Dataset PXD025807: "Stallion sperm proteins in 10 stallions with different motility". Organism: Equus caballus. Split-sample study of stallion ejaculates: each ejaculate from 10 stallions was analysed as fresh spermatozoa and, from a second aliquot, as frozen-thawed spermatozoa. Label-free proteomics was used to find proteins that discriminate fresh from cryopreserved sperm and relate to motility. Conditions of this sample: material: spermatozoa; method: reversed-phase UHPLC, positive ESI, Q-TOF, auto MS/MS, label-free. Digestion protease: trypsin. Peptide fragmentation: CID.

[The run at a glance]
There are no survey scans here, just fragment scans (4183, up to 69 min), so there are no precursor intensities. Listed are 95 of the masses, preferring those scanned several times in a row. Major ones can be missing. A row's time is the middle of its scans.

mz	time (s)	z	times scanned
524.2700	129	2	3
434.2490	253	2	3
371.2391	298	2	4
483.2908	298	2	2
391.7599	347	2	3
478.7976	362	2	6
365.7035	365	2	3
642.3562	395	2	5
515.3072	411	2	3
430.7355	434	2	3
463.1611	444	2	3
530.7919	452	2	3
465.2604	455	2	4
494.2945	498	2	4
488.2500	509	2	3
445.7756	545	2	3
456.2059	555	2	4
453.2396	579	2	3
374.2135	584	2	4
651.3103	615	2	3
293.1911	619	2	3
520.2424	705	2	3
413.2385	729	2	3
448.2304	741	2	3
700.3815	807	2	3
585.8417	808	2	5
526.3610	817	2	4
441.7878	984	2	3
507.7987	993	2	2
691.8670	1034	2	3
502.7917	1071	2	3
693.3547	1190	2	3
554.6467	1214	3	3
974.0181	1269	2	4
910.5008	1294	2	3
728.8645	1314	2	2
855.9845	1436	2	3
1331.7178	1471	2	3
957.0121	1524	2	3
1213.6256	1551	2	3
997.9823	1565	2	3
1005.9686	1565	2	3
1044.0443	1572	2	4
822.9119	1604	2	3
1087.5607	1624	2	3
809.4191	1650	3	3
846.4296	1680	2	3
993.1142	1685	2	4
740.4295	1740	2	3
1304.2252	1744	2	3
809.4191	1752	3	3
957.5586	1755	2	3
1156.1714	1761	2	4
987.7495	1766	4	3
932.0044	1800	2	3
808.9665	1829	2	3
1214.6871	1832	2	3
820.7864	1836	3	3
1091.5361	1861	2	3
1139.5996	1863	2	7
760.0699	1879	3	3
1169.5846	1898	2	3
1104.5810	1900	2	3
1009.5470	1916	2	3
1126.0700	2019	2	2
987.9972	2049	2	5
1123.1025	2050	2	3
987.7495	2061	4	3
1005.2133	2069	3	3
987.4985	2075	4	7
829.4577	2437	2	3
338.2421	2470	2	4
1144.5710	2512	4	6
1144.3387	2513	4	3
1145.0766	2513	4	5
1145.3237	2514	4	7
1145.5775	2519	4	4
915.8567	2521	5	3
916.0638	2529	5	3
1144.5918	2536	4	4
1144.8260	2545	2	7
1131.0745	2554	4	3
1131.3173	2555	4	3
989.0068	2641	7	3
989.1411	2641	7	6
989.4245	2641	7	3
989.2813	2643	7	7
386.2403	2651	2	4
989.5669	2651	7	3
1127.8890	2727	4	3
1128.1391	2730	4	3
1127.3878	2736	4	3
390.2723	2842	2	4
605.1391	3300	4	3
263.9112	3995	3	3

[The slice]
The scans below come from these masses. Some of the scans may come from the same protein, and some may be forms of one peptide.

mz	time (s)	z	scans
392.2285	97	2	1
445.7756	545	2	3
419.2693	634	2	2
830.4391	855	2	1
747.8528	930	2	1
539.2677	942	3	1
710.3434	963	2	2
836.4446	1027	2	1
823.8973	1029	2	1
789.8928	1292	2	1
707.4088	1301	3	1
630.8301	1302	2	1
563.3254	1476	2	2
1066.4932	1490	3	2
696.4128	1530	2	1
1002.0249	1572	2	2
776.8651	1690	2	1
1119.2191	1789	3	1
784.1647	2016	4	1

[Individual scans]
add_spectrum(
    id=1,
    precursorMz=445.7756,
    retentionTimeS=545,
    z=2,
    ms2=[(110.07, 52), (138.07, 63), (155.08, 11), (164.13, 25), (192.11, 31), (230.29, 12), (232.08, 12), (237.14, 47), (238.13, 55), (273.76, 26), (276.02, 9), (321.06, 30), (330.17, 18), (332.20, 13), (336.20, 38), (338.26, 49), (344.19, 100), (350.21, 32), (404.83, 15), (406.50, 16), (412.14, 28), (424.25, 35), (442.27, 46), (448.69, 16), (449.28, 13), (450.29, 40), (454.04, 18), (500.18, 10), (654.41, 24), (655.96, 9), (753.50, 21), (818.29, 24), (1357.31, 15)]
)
Peaks accounted for:
imm. H 110.07
b2 237.14
b3-H2O 332.20
b3 350.21
y4-H2O 424.25
y4 442.27
b4 449.28
y6 654.41
y7 753.50
Ranking:
1. HVLVPPTK	95%
Source protein: CKLF like MARVEL transmembrane domain containing 2 (CMTM2, F6TWG9)

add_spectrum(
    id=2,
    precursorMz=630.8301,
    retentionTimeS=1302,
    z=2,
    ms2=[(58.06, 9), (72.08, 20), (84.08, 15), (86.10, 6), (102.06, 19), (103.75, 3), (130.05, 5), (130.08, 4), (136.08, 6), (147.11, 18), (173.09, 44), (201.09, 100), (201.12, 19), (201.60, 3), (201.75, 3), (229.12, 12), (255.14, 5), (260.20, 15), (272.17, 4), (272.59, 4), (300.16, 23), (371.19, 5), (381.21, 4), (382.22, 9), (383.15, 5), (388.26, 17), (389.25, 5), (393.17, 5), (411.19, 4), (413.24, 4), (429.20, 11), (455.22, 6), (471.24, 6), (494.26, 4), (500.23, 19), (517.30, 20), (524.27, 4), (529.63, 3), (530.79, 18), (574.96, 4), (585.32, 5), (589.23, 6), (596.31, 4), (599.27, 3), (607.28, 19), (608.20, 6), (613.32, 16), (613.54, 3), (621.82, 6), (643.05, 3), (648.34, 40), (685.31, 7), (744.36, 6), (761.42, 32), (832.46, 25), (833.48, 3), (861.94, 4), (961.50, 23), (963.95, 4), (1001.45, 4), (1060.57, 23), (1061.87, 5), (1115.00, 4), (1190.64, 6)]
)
Peaks accounted for:
imm. V 72.08
imm. K-NH3 84.08
imm. L/I 86.10
imm. E 102.06
y1-NH3 130.08
y1 147.11
a2 173.09
b2 201.09
int(EV-CO) 201.12
int(EV) 229.12
y2 260.20
a3 272.17
b3 300.16
int(EQL) 371.19
y6(2+) 381.21
y3 388.26
b4-H2O 411.19
b4 429.20
b5 500.23
y4 517.30
y9(2+) 530.79
a6 585.32
b6 613.32
parent-H2O(2+) 621.82
y5 648.34
b7 744.36
y6 761.42
y7 832.46
y8 961.50
b9 1001.45
y9 1060.57
Ranking:
1. AEVEAIMEQLK	99%
Source protein: Outer dense fiber protein 2 (ODF2, A0A3Q2H439)

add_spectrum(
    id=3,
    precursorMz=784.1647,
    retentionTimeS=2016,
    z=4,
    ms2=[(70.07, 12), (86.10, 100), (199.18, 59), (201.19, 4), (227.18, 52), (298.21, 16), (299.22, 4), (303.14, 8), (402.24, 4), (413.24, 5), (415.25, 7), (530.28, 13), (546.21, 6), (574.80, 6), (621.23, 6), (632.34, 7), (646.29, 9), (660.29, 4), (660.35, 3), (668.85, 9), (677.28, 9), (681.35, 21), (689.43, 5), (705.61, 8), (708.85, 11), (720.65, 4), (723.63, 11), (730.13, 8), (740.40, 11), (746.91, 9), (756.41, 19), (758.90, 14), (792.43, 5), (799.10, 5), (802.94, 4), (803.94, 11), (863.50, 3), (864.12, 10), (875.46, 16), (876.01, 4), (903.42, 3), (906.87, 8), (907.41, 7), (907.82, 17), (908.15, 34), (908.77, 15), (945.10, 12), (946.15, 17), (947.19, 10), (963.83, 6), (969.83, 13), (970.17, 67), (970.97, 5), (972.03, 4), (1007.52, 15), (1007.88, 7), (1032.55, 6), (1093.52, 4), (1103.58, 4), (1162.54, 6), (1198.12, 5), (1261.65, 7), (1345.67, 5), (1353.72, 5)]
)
Peaks accounted for:
imm. P 70.07
imm. L/I 86.10
a2 199.18
b2 227.18
b3 298.21
b4 413.24
y11(2+) 632.34
y12-NH3(2+) 681.35
b14(2+) 708.85
y21(3+) 799.10
y14(2+) 802.94
y24(3+) 875.46
y25(3+) 907.82
y25(3+) M+1 908.15
y26(3+) 946.15
y27(3+) 969.83
y28(3+) 1007.52
y21(2+) 1198.12
Ranking:
1. LLADPTGAFGKETDLLLDDSLVSLFGNRR	90%
Source protein: Peroxiredoxin-5 (A0A9L0TGT9)

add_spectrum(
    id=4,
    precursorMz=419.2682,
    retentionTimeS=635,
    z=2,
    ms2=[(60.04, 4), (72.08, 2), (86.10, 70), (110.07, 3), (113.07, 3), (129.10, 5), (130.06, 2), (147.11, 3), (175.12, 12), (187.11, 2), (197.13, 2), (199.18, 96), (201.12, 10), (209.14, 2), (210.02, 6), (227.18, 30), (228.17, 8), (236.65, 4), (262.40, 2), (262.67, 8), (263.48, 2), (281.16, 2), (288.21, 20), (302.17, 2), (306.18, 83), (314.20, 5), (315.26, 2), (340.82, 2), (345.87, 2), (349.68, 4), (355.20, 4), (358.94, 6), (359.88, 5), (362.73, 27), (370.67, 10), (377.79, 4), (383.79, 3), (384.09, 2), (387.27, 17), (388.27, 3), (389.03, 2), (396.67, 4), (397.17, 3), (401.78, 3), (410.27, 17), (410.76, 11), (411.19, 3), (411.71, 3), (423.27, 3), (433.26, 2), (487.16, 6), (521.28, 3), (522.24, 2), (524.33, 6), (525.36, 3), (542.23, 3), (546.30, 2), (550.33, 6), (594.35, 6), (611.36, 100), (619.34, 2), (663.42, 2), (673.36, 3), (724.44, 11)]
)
Peaks accounted for:
imm. V 72.08
imm. L/I 86.10
imm. H 110.07
y1 175.12
a2 199.18
int(IS) 201.12
b2 227.18
y4(2+) 262.67
y2 288.21
y5(2+) 306.18
b3 314.20
y6(2+) 362.73
y3 387.27
parent-H2O(2+) 410.27
parent-NH3(2+) 410.76
b4-H2O 433.26
y4 524.33
b5 550.33
y5 611.36
b6 663.42
y6 724.44
Ranking:
1. LISHVIR	99%
Source protein: LRRC37A/B like protein 1 C-terminal domain-containing protein (LOC100063851, A0A9L0T5T2)

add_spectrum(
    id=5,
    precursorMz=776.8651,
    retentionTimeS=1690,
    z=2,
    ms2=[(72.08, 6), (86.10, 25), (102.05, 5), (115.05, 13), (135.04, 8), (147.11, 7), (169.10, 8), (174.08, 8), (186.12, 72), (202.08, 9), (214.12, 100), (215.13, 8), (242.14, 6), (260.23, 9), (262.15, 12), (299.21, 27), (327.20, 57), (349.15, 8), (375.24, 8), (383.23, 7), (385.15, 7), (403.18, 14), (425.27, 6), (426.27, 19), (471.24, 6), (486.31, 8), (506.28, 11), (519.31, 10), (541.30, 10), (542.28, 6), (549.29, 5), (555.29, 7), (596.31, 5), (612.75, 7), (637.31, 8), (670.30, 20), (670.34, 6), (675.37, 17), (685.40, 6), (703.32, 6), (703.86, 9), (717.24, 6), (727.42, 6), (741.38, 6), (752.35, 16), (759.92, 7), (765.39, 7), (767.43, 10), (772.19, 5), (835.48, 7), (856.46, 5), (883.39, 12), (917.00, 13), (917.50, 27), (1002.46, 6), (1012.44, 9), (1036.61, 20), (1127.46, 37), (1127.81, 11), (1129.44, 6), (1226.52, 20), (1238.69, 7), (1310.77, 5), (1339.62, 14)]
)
Peaks accounted for:
imm. V 72.08
imm. L/I 86.10
a2 186.12
b2 214.12
y2 262.15
a3 299.21
b3 327.20
y3 375.24
b4 426.27
y4 506.28
b5 541.30
y5 637.31
y11(2+) 670.30
b6 670.34
y6 752.35
y7 883.39
y8 1012.44
y9 1127.46
y10 1226.52
y11 1339.62
Ranking:
1. NVLVDEMDMMLSR	99%
Source protein: IQ domain-containing protein N (A0A9L0S995)

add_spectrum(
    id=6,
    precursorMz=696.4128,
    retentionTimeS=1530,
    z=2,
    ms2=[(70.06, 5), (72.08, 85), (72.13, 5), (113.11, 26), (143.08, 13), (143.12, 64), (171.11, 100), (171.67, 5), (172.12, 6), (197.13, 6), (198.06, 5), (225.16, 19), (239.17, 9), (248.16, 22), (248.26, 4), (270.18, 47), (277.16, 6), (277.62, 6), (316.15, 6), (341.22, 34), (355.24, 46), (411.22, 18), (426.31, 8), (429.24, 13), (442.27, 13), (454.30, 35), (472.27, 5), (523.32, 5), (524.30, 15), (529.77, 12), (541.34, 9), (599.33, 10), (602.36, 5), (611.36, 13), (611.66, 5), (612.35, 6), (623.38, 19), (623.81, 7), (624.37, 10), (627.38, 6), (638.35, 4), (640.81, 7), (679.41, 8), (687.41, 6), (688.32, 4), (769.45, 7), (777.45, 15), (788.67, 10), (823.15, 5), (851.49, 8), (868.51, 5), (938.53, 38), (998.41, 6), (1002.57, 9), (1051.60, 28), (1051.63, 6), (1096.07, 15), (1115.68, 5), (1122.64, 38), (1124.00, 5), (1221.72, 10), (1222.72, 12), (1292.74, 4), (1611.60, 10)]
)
Peaks accounted for:
imm. V 72.08
a2 143.12
b2 171.11
y2 248.16
b3 270.18
int(IY) 277.16
int(LSD) 316.15
b4 341.22
int(AVAL) 355.24
y3 411.22
a5 426.31
b5 454.30
b6-H2O 523.32
y4 524.30
b6 541.34
y11-H2O(2+) 602.36
y11(2+) 611.36
y5 623.38
b7-H2O 638.35
parent-H2O(2+) 687.41
b8 769.45
y7 851.49
b9 868.51
y8 938.53
y9 1051.60
y10 1122.64
y11 1221.72
y12 1292.74
Ranking:
1. VAVALSDLVIYTK	99%
Source protein: Phosphoinositide phospholipase C (PLCZ1, A0A0B4KE72)

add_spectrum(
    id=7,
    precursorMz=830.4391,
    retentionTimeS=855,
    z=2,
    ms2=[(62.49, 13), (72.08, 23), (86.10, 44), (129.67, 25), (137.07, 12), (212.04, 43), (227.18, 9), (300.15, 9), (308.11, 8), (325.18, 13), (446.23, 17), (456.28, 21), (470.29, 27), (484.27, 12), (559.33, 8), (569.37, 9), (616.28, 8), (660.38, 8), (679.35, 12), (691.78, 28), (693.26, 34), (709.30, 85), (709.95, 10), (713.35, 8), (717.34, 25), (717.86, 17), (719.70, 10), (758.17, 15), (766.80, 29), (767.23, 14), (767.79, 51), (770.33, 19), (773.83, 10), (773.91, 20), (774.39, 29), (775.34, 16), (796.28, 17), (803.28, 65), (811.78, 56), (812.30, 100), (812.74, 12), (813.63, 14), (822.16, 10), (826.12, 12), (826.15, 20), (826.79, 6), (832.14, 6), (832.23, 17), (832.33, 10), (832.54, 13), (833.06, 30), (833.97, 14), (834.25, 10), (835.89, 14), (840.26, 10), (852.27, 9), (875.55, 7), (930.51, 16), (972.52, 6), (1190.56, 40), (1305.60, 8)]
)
Peaks accounted for:
imm. L/I 86.10
b2 227.18
y4 446.23
b4 470.29
y5 559.33
b6-NH3 713.35
y12(2+) 717.34
y13(2+) 773.91
y8 930.51
b8 972.52
y10 1190.56
y11 1305.60
Ranking:
1. ILKDEMNKEIEAAR	99%
Source protein: Outer dense fiber protein 2 (ODF2, A0A3Q2H439)

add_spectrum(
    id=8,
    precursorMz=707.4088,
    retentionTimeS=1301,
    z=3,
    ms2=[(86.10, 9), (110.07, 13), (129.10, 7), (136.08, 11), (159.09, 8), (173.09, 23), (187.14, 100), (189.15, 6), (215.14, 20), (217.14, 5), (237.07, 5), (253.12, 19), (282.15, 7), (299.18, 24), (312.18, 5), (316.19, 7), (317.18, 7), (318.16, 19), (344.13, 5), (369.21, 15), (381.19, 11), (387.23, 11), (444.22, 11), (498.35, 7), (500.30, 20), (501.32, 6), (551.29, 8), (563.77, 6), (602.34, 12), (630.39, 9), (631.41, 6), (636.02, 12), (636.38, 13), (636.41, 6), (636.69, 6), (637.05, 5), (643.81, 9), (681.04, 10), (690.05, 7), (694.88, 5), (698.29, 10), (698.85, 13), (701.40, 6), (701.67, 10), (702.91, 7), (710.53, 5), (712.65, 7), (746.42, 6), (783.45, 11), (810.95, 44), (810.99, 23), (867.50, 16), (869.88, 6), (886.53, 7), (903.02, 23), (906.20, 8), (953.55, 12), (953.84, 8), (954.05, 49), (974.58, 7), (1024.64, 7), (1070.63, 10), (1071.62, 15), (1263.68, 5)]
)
Peaks accounted for:
imm. L/I 86.10
imm. H 110.07
a2 187.14
b2 215.14
b3 316.19
b4-H2O 369.21
b4 387.23
b5 500.30
y5 630.39
parent-H2O(3+) 701.40
y14(2+) 810.95
y15(2+) 867.50
y16(2+) 903.02
y17(2+) 953.55
y9 1070.63
Ranking:
1. TLTALGLDHKPETIQLITR	90%
Source protein: Cilia and flagella associated protein 45 (CFAP45, F7C446)

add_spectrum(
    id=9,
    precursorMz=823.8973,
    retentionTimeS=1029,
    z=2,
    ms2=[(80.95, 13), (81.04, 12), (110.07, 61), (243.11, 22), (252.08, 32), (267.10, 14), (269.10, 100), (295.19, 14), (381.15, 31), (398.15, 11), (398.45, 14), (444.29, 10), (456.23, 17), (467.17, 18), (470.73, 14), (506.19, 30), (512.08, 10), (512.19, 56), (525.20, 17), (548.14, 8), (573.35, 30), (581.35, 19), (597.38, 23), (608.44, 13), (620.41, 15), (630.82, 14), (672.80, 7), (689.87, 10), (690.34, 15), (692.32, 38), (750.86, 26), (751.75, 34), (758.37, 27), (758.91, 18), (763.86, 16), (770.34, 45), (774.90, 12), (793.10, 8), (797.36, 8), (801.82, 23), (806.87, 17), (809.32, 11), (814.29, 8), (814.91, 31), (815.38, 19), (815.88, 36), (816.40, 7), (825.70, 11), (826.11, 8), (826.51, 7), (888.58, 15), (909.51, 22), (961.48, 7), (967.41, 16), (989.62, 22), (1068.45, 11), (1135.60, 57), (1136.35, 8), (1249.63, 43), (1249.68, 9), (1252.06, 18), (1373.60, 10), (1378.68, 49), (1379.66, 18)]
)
Peaks accounted for:
imm. H 110.07
b2 269.10
int(HEN) 381.15
b3 398.15
y4 444.29
b4 512.19
b9-NH3(2+) 525.20
y5 581.35
y13(2+) 758.37
b7 809.32
parent-NH3(2+) 815.38
parent-NH3(2+) M+1 815.88
y8 909.51
y10 1135.60
y11 1249.63
b12 1373.60
y12 1378.68
Ranking:
1. MHENPEAWAHGIVR	99%
Source protein: 5'-nucleotidase, cytosolic IB (NT5C1B, F7AJ59)

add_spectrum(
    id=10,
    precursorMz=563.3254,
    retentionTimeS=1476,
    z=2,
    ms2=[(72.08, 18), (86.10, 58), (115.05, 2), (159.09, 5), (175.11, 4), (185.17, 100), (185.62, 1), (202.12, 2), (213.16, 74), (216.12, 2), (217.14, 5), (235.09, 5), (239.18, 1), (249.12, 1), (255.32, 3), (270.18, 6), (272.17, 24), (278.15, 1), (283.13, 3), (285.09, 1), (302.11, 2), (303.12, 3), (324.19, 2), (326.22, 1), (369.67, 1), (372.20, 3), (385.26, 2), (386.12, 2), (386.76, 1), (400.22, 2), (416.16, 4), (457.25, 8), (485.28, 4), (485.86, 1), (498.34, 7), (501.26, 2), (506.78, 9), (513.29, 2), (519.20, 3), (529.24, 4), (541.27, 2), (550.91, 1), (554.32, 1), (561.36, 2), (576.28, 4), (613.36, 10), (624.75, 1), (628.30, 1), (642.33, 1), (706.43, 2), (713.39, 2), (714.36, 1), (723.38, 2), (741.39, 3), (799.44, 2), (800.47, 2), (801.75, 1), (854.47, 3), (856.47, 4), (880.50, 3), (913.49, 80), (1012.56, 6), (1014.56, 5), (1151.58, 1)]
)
Peaks accounted for:
imm. V 72.08
imm. L/I 86.10
int(GG) 115.05
imm. W 159.09
a2 185.17
b2 213.16
b3 270.18
y2 272.17
int(WD) 302.11
y3 385.26
y6(2+) 400.22
int(GGWD) 416.16
y8(2+) 457.25
y4 498.34
y9(2+) 506.78
b5 513.29
parent-H2O(2+) 554.32
y5 613.36
b6 628.30
a7 713.39
b7-H2O 723.38
b7 741.39
y6 799.44
b8 854.47
y7 856.47
y8 913.49
y9 1012.56
Ranking:
1. IVGGWDLLPR	99%
Source protein: L-amino-acid oxidase (IL4I1, A0A5F5PJ15)

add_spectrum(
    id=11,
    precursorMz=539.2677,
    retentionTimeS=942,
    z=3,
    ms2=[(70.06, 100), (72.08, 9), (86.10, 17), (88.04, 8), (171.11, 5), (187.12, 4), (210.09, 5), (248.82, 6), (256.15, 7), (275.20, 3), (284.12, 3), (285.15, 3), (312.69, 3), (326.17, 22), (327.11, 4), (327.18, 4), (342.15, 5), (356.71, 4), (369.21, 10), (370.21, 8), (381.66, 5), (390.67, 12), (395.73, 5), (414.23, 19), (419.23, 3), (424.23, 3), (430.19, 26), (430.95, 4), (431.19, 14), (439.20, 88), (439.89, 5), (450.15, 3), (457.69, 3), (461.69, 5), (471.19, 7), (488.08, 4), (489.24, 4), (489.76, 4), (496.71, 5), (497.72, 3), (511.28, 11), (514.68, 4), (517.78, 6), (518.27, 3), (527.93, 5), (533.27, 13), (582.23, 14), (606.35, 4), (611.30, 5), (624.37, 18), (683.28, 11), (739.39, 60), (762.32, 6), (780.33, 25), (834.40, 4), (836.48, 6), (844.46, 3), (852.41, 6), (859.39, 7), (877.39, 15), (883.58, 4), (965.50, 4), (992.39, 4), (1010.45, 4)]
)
Peaks accounted for:
imm. P 70.06
imm. V 72.08
imm. L/I 86.10
imm. D 88.04
b5(2+) 256.15
b6(2+) 312.69
int(EVP) 326.17
y6(2+) 342.15
b7(2+) 370.21
y7-H2O(2+) 381.66
y7(2+) 390.67
b4 414.23
y8-H2O(2+) 430.19
y8(2+) 439.20
int(TGMC[Carbamidomethyl]) 450.15
y9(2+) 496.71
b5 511.28
b10(2+) 517.78
parent-H2O(3+) 533.27
y5 582.23
b6-H2O 606.35
b6 624.37
y6 683.28
b7 739.39
y7-H2O 762.32
y7 780.33
y8-H2O 859.39
y8 877.39
Ranking:
1. KGEVPIDPPTGMC[Carbamidomethyl]SK	99%
Source protein: Beta-defensin (DEFB126, F7BFE6)

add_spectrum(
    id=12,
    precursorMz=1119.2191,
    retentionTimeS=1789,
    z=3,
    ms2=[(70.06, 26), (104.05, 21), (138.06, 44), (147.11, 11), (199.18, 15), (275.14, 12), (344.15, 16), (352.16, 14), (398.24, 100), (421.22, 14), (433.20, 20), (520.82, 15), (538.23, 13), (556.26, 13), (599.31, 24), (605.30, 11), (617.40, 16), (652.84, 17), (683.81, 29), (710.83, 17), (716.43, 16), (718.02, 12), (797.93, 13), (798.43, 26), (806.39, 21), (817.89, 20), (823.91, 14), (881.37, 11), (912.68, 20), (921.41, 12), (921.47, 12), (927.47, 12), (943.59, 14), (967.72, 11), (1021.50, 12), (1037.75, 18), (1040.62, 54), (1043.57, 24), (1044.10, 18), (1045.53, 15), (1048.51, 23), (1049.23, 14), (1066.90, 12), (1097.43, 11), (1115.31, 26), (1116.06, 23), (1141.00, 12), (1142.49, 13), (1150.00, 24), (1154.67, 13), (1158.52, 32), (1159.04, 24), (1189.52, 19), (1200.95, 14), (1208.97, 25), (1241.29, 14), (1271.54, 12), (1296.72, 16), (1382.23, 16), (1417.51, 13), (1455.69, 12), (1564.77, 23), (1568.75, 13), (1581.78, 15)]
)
Peaks accounted for:
imm. P 70.06
imm. M 104.05
y1 147.11
y9(2+) 520.82
y15(2+) 797.93
b16-NH3(2+) 921.41
y9 1040.62
b21-NH3(2+) 1150.00
y10 1154.67
b21(2+) 1158.52
Ranking:
1. TKPGC[Carbamidomethyl]SMLEIWDVEDPSNAANPPLC[Carbamidomethyl]SILLK	60%
Source protein: Dpy-19 like 2 (DPY19L2, A0A3Q2GVU4), if the peptide is right

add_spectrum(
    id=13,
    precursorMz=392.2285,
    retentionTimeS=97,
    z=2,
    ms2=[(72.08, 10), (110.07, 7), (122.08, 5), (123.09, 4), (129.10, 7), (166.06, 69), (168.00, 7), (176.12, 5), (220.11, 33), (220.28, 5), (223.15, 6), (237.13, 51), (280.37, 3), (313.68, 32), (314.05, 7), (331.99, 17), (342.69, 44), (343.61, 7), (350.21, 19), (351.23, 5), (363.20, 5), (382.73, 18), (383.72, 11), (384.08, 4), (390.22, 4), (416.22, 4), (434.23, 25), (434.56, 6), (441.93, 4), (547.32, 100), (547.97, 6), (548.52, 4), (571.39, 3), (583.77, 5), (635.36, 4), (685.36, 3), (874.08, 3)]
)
Peaks accounted for:
imm. V 72.08
imm. H 110.07
b2 237.13
y6(2+) 342.69
b3 350.21
y3 363.20
y4-H2O 416.22
y4 434.23
y5 547.32
Ranking:
1. VHIATSR	98%
Source protein: L-amino-acid oxidase (IL4I1, A0A5F5PJ15)

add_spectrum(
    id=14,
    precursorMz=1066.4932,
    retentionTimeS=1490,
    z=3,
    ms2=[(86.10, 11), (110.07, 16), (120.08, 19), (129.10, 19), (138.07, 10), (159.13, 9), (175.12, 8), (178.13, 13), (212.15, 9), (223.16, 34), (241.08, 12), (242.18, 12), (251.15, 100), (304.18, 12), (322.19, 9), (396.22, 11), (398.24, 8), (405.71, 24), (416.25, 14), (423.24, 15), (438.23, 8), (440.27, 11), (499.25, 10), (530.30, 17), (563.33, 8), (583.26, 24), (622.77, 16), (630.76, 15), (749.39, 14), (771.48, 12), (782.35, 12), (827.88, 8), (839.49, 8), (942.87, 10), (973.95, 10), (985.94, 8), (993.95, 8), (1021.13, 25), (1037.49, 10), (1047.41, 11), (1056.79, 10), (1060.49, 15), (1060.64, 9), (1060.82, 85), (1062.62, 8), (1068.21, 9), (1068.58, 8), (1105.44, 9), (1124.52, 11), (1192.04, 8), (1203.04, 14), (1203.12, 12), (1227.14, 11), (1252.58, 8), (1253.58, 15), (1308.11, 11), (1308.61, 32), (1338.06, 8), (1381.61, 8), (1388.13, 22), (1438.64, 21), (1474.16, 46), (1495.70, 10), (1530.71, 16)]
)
Peaks accounted for:
imm. L/I 86.10
imm. H 110.07
imm. F 120.08
y1 175.12
a2 223.16
b2 251.15
b3-H2O 304.18
b3 322.19
b4 423.24
y4 530.30
b5 583.26
b17(2+) 1037.49
parent-H2O(3+) 1060.49
parent-NH3(3+) 1060.82
y9 1124.52
y19(2+) 1203.04
y10 1252.58
y21(2+) 1308.11
y21(2+) M+1 1308.61
y11 1381.61
y22(2+) 1388.13
y23(2+) 1438.64
y24(2+) 1474.16
y25(2+) 1530.71
Ranking:
1. HLATC[Carbamidomethyl]PLC[Carbamidomethyl]DFC[Carbamidomethyl]SLKLEQC[Carbamidomethyl]FSEANLQR	90%
Source protein: Acrosin-binding protein (ACRBP, A0A9L0R2I4)

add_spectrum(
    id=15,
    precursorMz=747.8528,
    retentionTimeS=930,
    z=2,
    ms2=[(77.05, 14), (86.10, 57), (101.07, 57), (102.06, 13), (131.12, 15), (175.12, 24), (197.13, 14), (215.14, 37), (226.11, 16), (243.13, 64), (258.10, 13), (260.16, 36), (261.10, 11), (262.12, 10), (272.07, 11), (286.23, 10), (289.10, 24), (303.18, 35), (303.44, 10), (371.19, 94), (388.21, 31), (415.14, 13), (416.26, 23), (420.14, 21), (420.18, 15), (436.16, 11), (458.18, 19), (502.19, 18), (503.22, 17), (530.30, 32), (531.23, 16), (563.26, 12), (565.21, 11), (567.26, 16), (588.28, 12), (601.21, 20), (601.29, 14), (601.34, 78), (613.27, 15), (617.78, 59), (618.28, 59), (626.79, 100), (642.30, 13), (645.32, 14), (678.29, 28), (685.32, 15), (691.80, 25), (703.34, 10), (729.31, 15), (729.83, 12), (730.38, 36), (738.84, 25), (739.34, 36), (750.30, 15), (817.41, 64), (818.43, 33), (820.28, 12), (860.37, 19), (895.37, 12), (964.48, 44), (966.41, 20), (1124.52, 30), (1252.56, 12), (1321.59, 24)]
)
Relative to scan 14, the neutral mass is about 1702.77 Da lighter. Recurring here: that scan's y1, y4, y9 and y10.
Peaks accounted for:
imm. L/I 86.10
imm. Q 101.07
imm. E 102.06
y1 175.12
a2 215.14
b2 243.13
int(EQ) 258.10
int(QC[Carbamidomethyl]-CO) 261.10
int(QC[Carbamidomethyl]) 289.10
y2 303.18
b3 371.19
y3 416.26
int(QC[Carbamidomethyl]F) 436.16
a4 503.22
y4 530.30
b4 531.23
int(EQC[Carbamidomethyl]F) 565.21
y5 601.34
y10-H2O(2+) 617.78
y10-NH3(2+) 618.28
y10(2+) 626.79
b5 678.29
y6 730.38
parent-H2O(2+) 738.84
parent-NH3(2+) 739.34
y7 817.41
y8 964.48
y9 1124.52
y10 1252.56
Ranking:
1. LEQC[Carbamidomethyl]FSEANLQR	99%
Source protein: Acrosin-binding protein (ACRBP, A0A9L0R2I4)

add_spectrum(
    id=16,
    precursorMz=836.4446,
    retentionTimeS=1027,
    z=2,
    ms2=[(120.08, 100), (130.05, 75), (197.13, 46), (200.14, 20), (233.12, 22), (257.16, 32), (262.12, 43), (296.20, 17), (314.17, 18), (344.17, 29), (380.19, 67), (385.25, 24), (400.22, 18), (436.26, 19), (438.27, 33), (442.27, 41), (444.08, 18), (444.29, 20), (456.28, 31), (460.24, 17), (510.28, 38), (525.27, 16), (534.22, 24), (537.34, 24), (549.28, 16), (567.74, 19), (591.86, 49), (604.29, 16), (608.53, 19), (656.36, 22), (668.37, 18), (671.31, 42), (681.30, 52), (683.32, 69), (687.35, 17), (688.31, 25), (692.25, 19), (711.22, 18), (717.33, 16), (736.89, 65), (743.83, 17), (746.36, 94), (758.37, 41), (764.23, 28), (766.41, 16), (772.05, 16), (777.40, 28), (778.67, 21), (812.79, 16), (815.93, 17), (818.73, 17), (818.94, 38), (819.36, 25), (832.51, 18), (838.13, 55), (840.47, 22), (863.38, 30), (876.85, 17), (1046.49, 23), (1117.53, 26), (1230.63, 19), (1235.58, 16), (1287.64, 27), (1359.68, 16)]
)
Peaks accounted for:
b3-H2O 296.20
b4 385.25
b5 442.27
b6-H2O 537.34
y6 746.36
y9 1046.49
y10 1117.53
y11 1230.63
y12 1287.64
Ranking:
1. VTIAGLAGKDPVQC[Carbamidomethyl]SR	90%
Source protein: protein deglycase (PARK7, F6WPB4)

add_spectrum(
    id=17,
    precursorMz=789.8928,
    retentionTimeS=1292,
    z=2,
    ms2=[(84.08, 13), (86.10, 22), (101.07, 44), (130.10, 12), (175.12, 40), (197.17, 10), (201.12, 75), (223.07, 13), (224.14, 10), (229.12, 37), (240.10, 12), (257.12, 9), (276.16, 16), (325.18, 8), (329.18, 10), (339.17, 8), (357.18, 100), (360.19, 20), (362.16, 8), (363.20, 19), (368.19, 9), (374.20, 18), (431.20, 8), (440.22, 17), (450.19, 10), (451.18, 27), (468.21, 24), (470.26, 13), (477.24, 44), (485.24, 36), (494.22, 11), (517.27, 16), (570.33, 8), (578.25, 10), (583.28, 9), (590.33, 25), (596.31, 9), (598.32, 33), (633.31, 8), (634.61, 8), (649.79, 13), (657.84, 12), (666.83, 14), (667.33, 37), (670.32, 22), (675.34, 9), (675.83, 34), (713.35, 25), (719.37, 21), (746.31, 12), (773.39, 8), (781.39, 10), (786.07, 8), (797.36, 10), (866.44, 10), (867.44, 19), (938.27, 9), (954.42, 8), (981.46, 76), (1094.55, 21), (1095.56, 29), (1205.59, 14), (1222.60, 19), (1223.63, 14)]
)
Peaks accounted for:
imm. L/I 86.10
imm. Q 101.07
y1 175.12
a2 201.12
b2 229.12
int(QQ) 257.12
y2 276.16
a3 329.18
b3-H2O 339.17
b3 357.18
y6(2+) 360.19
y3 363.20
b4-NH3 468.21
y4 477.24
b4 485.24
a5 570.33
y5 590.33
b5 598.32
y11-H2O(2+) 666.83
y11-NH3(2+) 667.33
y11(2+) 675.83
b6 713.35
y6 719.37
parent-NH3(2+) 781.39
y7 866.44
y8 981.46
y9 1094.55
y10-NH3 1205.59
y10 1222.60
Ranking:
1. DIQQLDFELNSTR	99%
Source protein: Mitochondria-eating protein (SPATA18, A0A3Q2GWW7)

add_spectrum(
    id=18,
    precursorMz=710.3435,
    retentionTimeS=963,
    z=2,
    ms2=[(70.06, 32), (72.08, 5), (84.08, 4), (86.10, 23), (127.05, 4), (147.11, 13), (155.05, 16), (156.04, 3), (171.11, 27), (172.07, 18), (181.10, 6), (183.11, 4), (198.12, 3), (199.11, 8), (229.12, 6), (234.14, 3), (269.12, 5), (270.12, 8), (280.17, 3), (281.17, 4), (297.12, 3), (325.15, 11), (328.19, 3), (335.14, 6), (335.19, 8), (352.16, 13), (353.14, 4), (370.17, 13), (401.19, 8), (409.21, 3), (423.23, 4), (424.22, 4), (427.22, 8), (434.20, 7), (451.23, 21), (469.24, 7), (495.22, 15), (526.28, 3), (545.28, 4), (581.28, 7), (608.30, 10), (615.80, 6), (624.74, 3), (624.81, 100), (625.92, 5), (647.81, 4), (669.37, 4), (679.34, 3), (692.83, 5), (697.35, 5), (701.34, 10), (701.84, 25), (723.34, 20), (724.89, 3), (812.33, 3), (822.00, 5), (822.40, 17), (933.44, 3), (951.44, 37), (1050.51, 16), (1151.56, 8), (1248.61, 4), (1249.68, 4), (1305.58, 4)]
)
Peaks accounted for:
imm. P 70.06
imm. V 72.08
imm. K-NH3 84.08
imm. L/I 86.10
y1 147.11
b2-NH3 155.05
int(PT-CO) 171.11
b2 172.07
int(PT-H2O) 181.10
int(PT) 199.11
int(VE) 229.12
y2 234.14
b3 269.12
y3 335.19
b4-H2O 352.16
b4-NH3 353.14
b4 370.17
int(PTVE) 427.22
b5-H2O 451.23
b5 469.24
y4 495.22
int(PTVEV) 526.28
y5 608.30
y11-H2O(2+) 615.80
y11(2+) 624.81
b7-H2O 679.34
b7 697.35
parent-H2O(2+) 701.34
parent-NH3(2+) 701.84
y6 723.34
y7 822.40
y8-H2O 933.44
y8 951.44
y9 1050.51
y10 1151.56
y11 1248.61
Ranking:
1. GNPTVEVDLC[Carbamidomethyl]TSK	99%
Source protein: phosphopyruvate hydratase (ENO1, A0A3Q2IEM4)

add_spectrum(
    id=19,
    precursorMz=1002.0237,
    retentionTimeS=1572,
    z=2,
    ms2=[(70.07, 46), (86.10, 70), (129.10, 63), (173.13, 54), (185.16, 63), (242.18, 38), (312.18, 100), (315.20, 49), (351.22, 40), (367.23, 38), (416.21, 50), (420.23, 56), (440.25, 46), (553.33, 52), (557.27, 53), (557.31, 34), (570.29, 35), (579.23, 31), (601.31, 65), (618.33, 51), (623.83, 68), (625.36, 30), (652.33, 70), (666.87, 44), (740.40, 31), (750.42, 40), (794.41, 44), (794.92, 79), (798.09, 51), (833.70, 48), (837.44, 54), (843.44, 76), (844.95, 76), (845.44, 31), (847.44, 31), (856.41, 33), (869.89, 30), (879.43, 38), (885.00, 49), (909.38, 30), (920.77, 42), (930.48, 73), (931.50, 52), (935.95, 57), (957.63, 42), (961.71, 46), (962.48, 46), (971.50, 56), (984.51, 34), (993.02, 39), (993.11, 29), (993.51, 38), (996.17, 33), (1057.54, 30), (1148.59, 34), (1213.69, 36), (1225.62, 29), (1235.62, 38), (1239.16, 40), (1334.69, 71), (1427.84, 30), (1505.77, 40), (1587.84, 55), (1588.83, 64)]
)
Peaks accounted for:
imm. P 70.07
imm. L/I 86.10
a2 173.13
y2 312.18
b4 416.21
int(PGVVS) 440.25
b6 570.29
b7-NH3 652.33
b8-H2O 750.42
y15(2+) 794.41
y15(2+) M+1 794.92
b9-H2O 837.44
y7 843.44
y16(2+) 844.95
y8 930.48
parent-H2O(2+) 993.02
parent-NH3(2+) 993.51
y10 1148.59
y11 1235.62
y12 1334.69
b15 1505.77
y15 1587.84
y15 M+1 1588.83
Ranking:
1. LSNTPGVVSAFSTIMSVHR	99%
Source protein: ATP synthase peripheral stalk subunit OSCP, mitochondrial (ATP5PO, A0A9L0SXV8)

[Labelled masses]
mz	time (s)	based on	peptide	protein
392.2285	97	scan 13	VHIATSR	IL4I1
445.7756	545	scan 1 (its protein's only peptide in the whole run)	HVLVPPTK	CMTM2 (rests on one peptide)
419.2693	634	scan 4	LISHVIR	LRRC37A/B like protein 1 C-terminal domain-containing protein (A0A9L0T5T2)
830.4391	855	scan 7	ILKDEMNKEIEAAR	ODF2
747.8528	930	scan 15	LEQC[Carbamidomethyl]FSEANLQR	ACRBP
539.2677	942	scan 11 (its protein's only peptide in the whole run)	KGEVPIDPPTGMC[Carbamidomethyl]SK	DEFB126 (rests on one peptide)
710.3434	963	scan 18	GNPTVEVDLC[Carbamidomethyl]TSK	ENO1
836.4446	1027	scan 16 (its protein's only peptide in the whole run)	VTIAGLAGKDPVQC[Carbamidomethyl]SR	PARK7 (rests on one peptide)
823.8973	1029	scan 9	MHENPEAWAHGIVR	NT5C1B
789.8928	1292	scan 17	DIQQLDFELNSTR	SPATA18
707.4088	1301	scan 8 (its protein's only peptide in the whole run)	TLTALGLDHKPETIQLITR	CFAP45 (rests on one peptide)
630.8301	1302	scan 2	AEVEAIMEQLK	ODF2
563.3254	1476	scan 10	IVGGWDLLPR	IL4I1
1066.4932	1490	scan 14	HLATC[Carbamidomethyl]PLC[Carbamidomethyl]DFC[Carbamidomethyl]SLKLEQC[Carbamidomethyl]FSEANLQR	ACRBP
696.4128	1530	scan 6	VAVALSDLVIYTK	PLCZ1
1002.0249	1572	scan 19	LSNTPGVVSAFSTIMSVHR	ATP5PO
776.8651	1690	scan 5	NVLVDEMDMMLSR	IQ domain-containing protein N (A0A9L0S995)
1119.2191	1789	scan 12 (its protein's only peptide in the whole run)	TKPGC[Carbamidomethyl]SMLEIWDVEDPSNAANPPLC[Carbamidomethyl]SILLK (uncertain)	DPY19L2, if the peptide is right (rests on one peptide)
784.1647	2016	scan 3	LLADPTGAFGKETDLLLDDSLVSLFGNRR	Peroxiredoxin-5 (A0A9L0TGT9)

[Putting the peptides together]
- Scans 2 and 7: 2 peptides of Outer dense fiber protein 2 (ODF2, A0A3Q2H439). These scans cover residues 462-472 and 656-669 of its 912 residues.
- Scans 10 and 13: 2 peptides of L-amino-acid oxidase (IL4I1, A0A5F5PJ15). These scans cover residues 284-293 and 321-327 of its 581 residues.
- Scans 14 and 15: 2 peptides of Acrosin-binding protein (ACRBP, A0A9L0R2I4). These scans cover residues 501-526 of its 676 residues.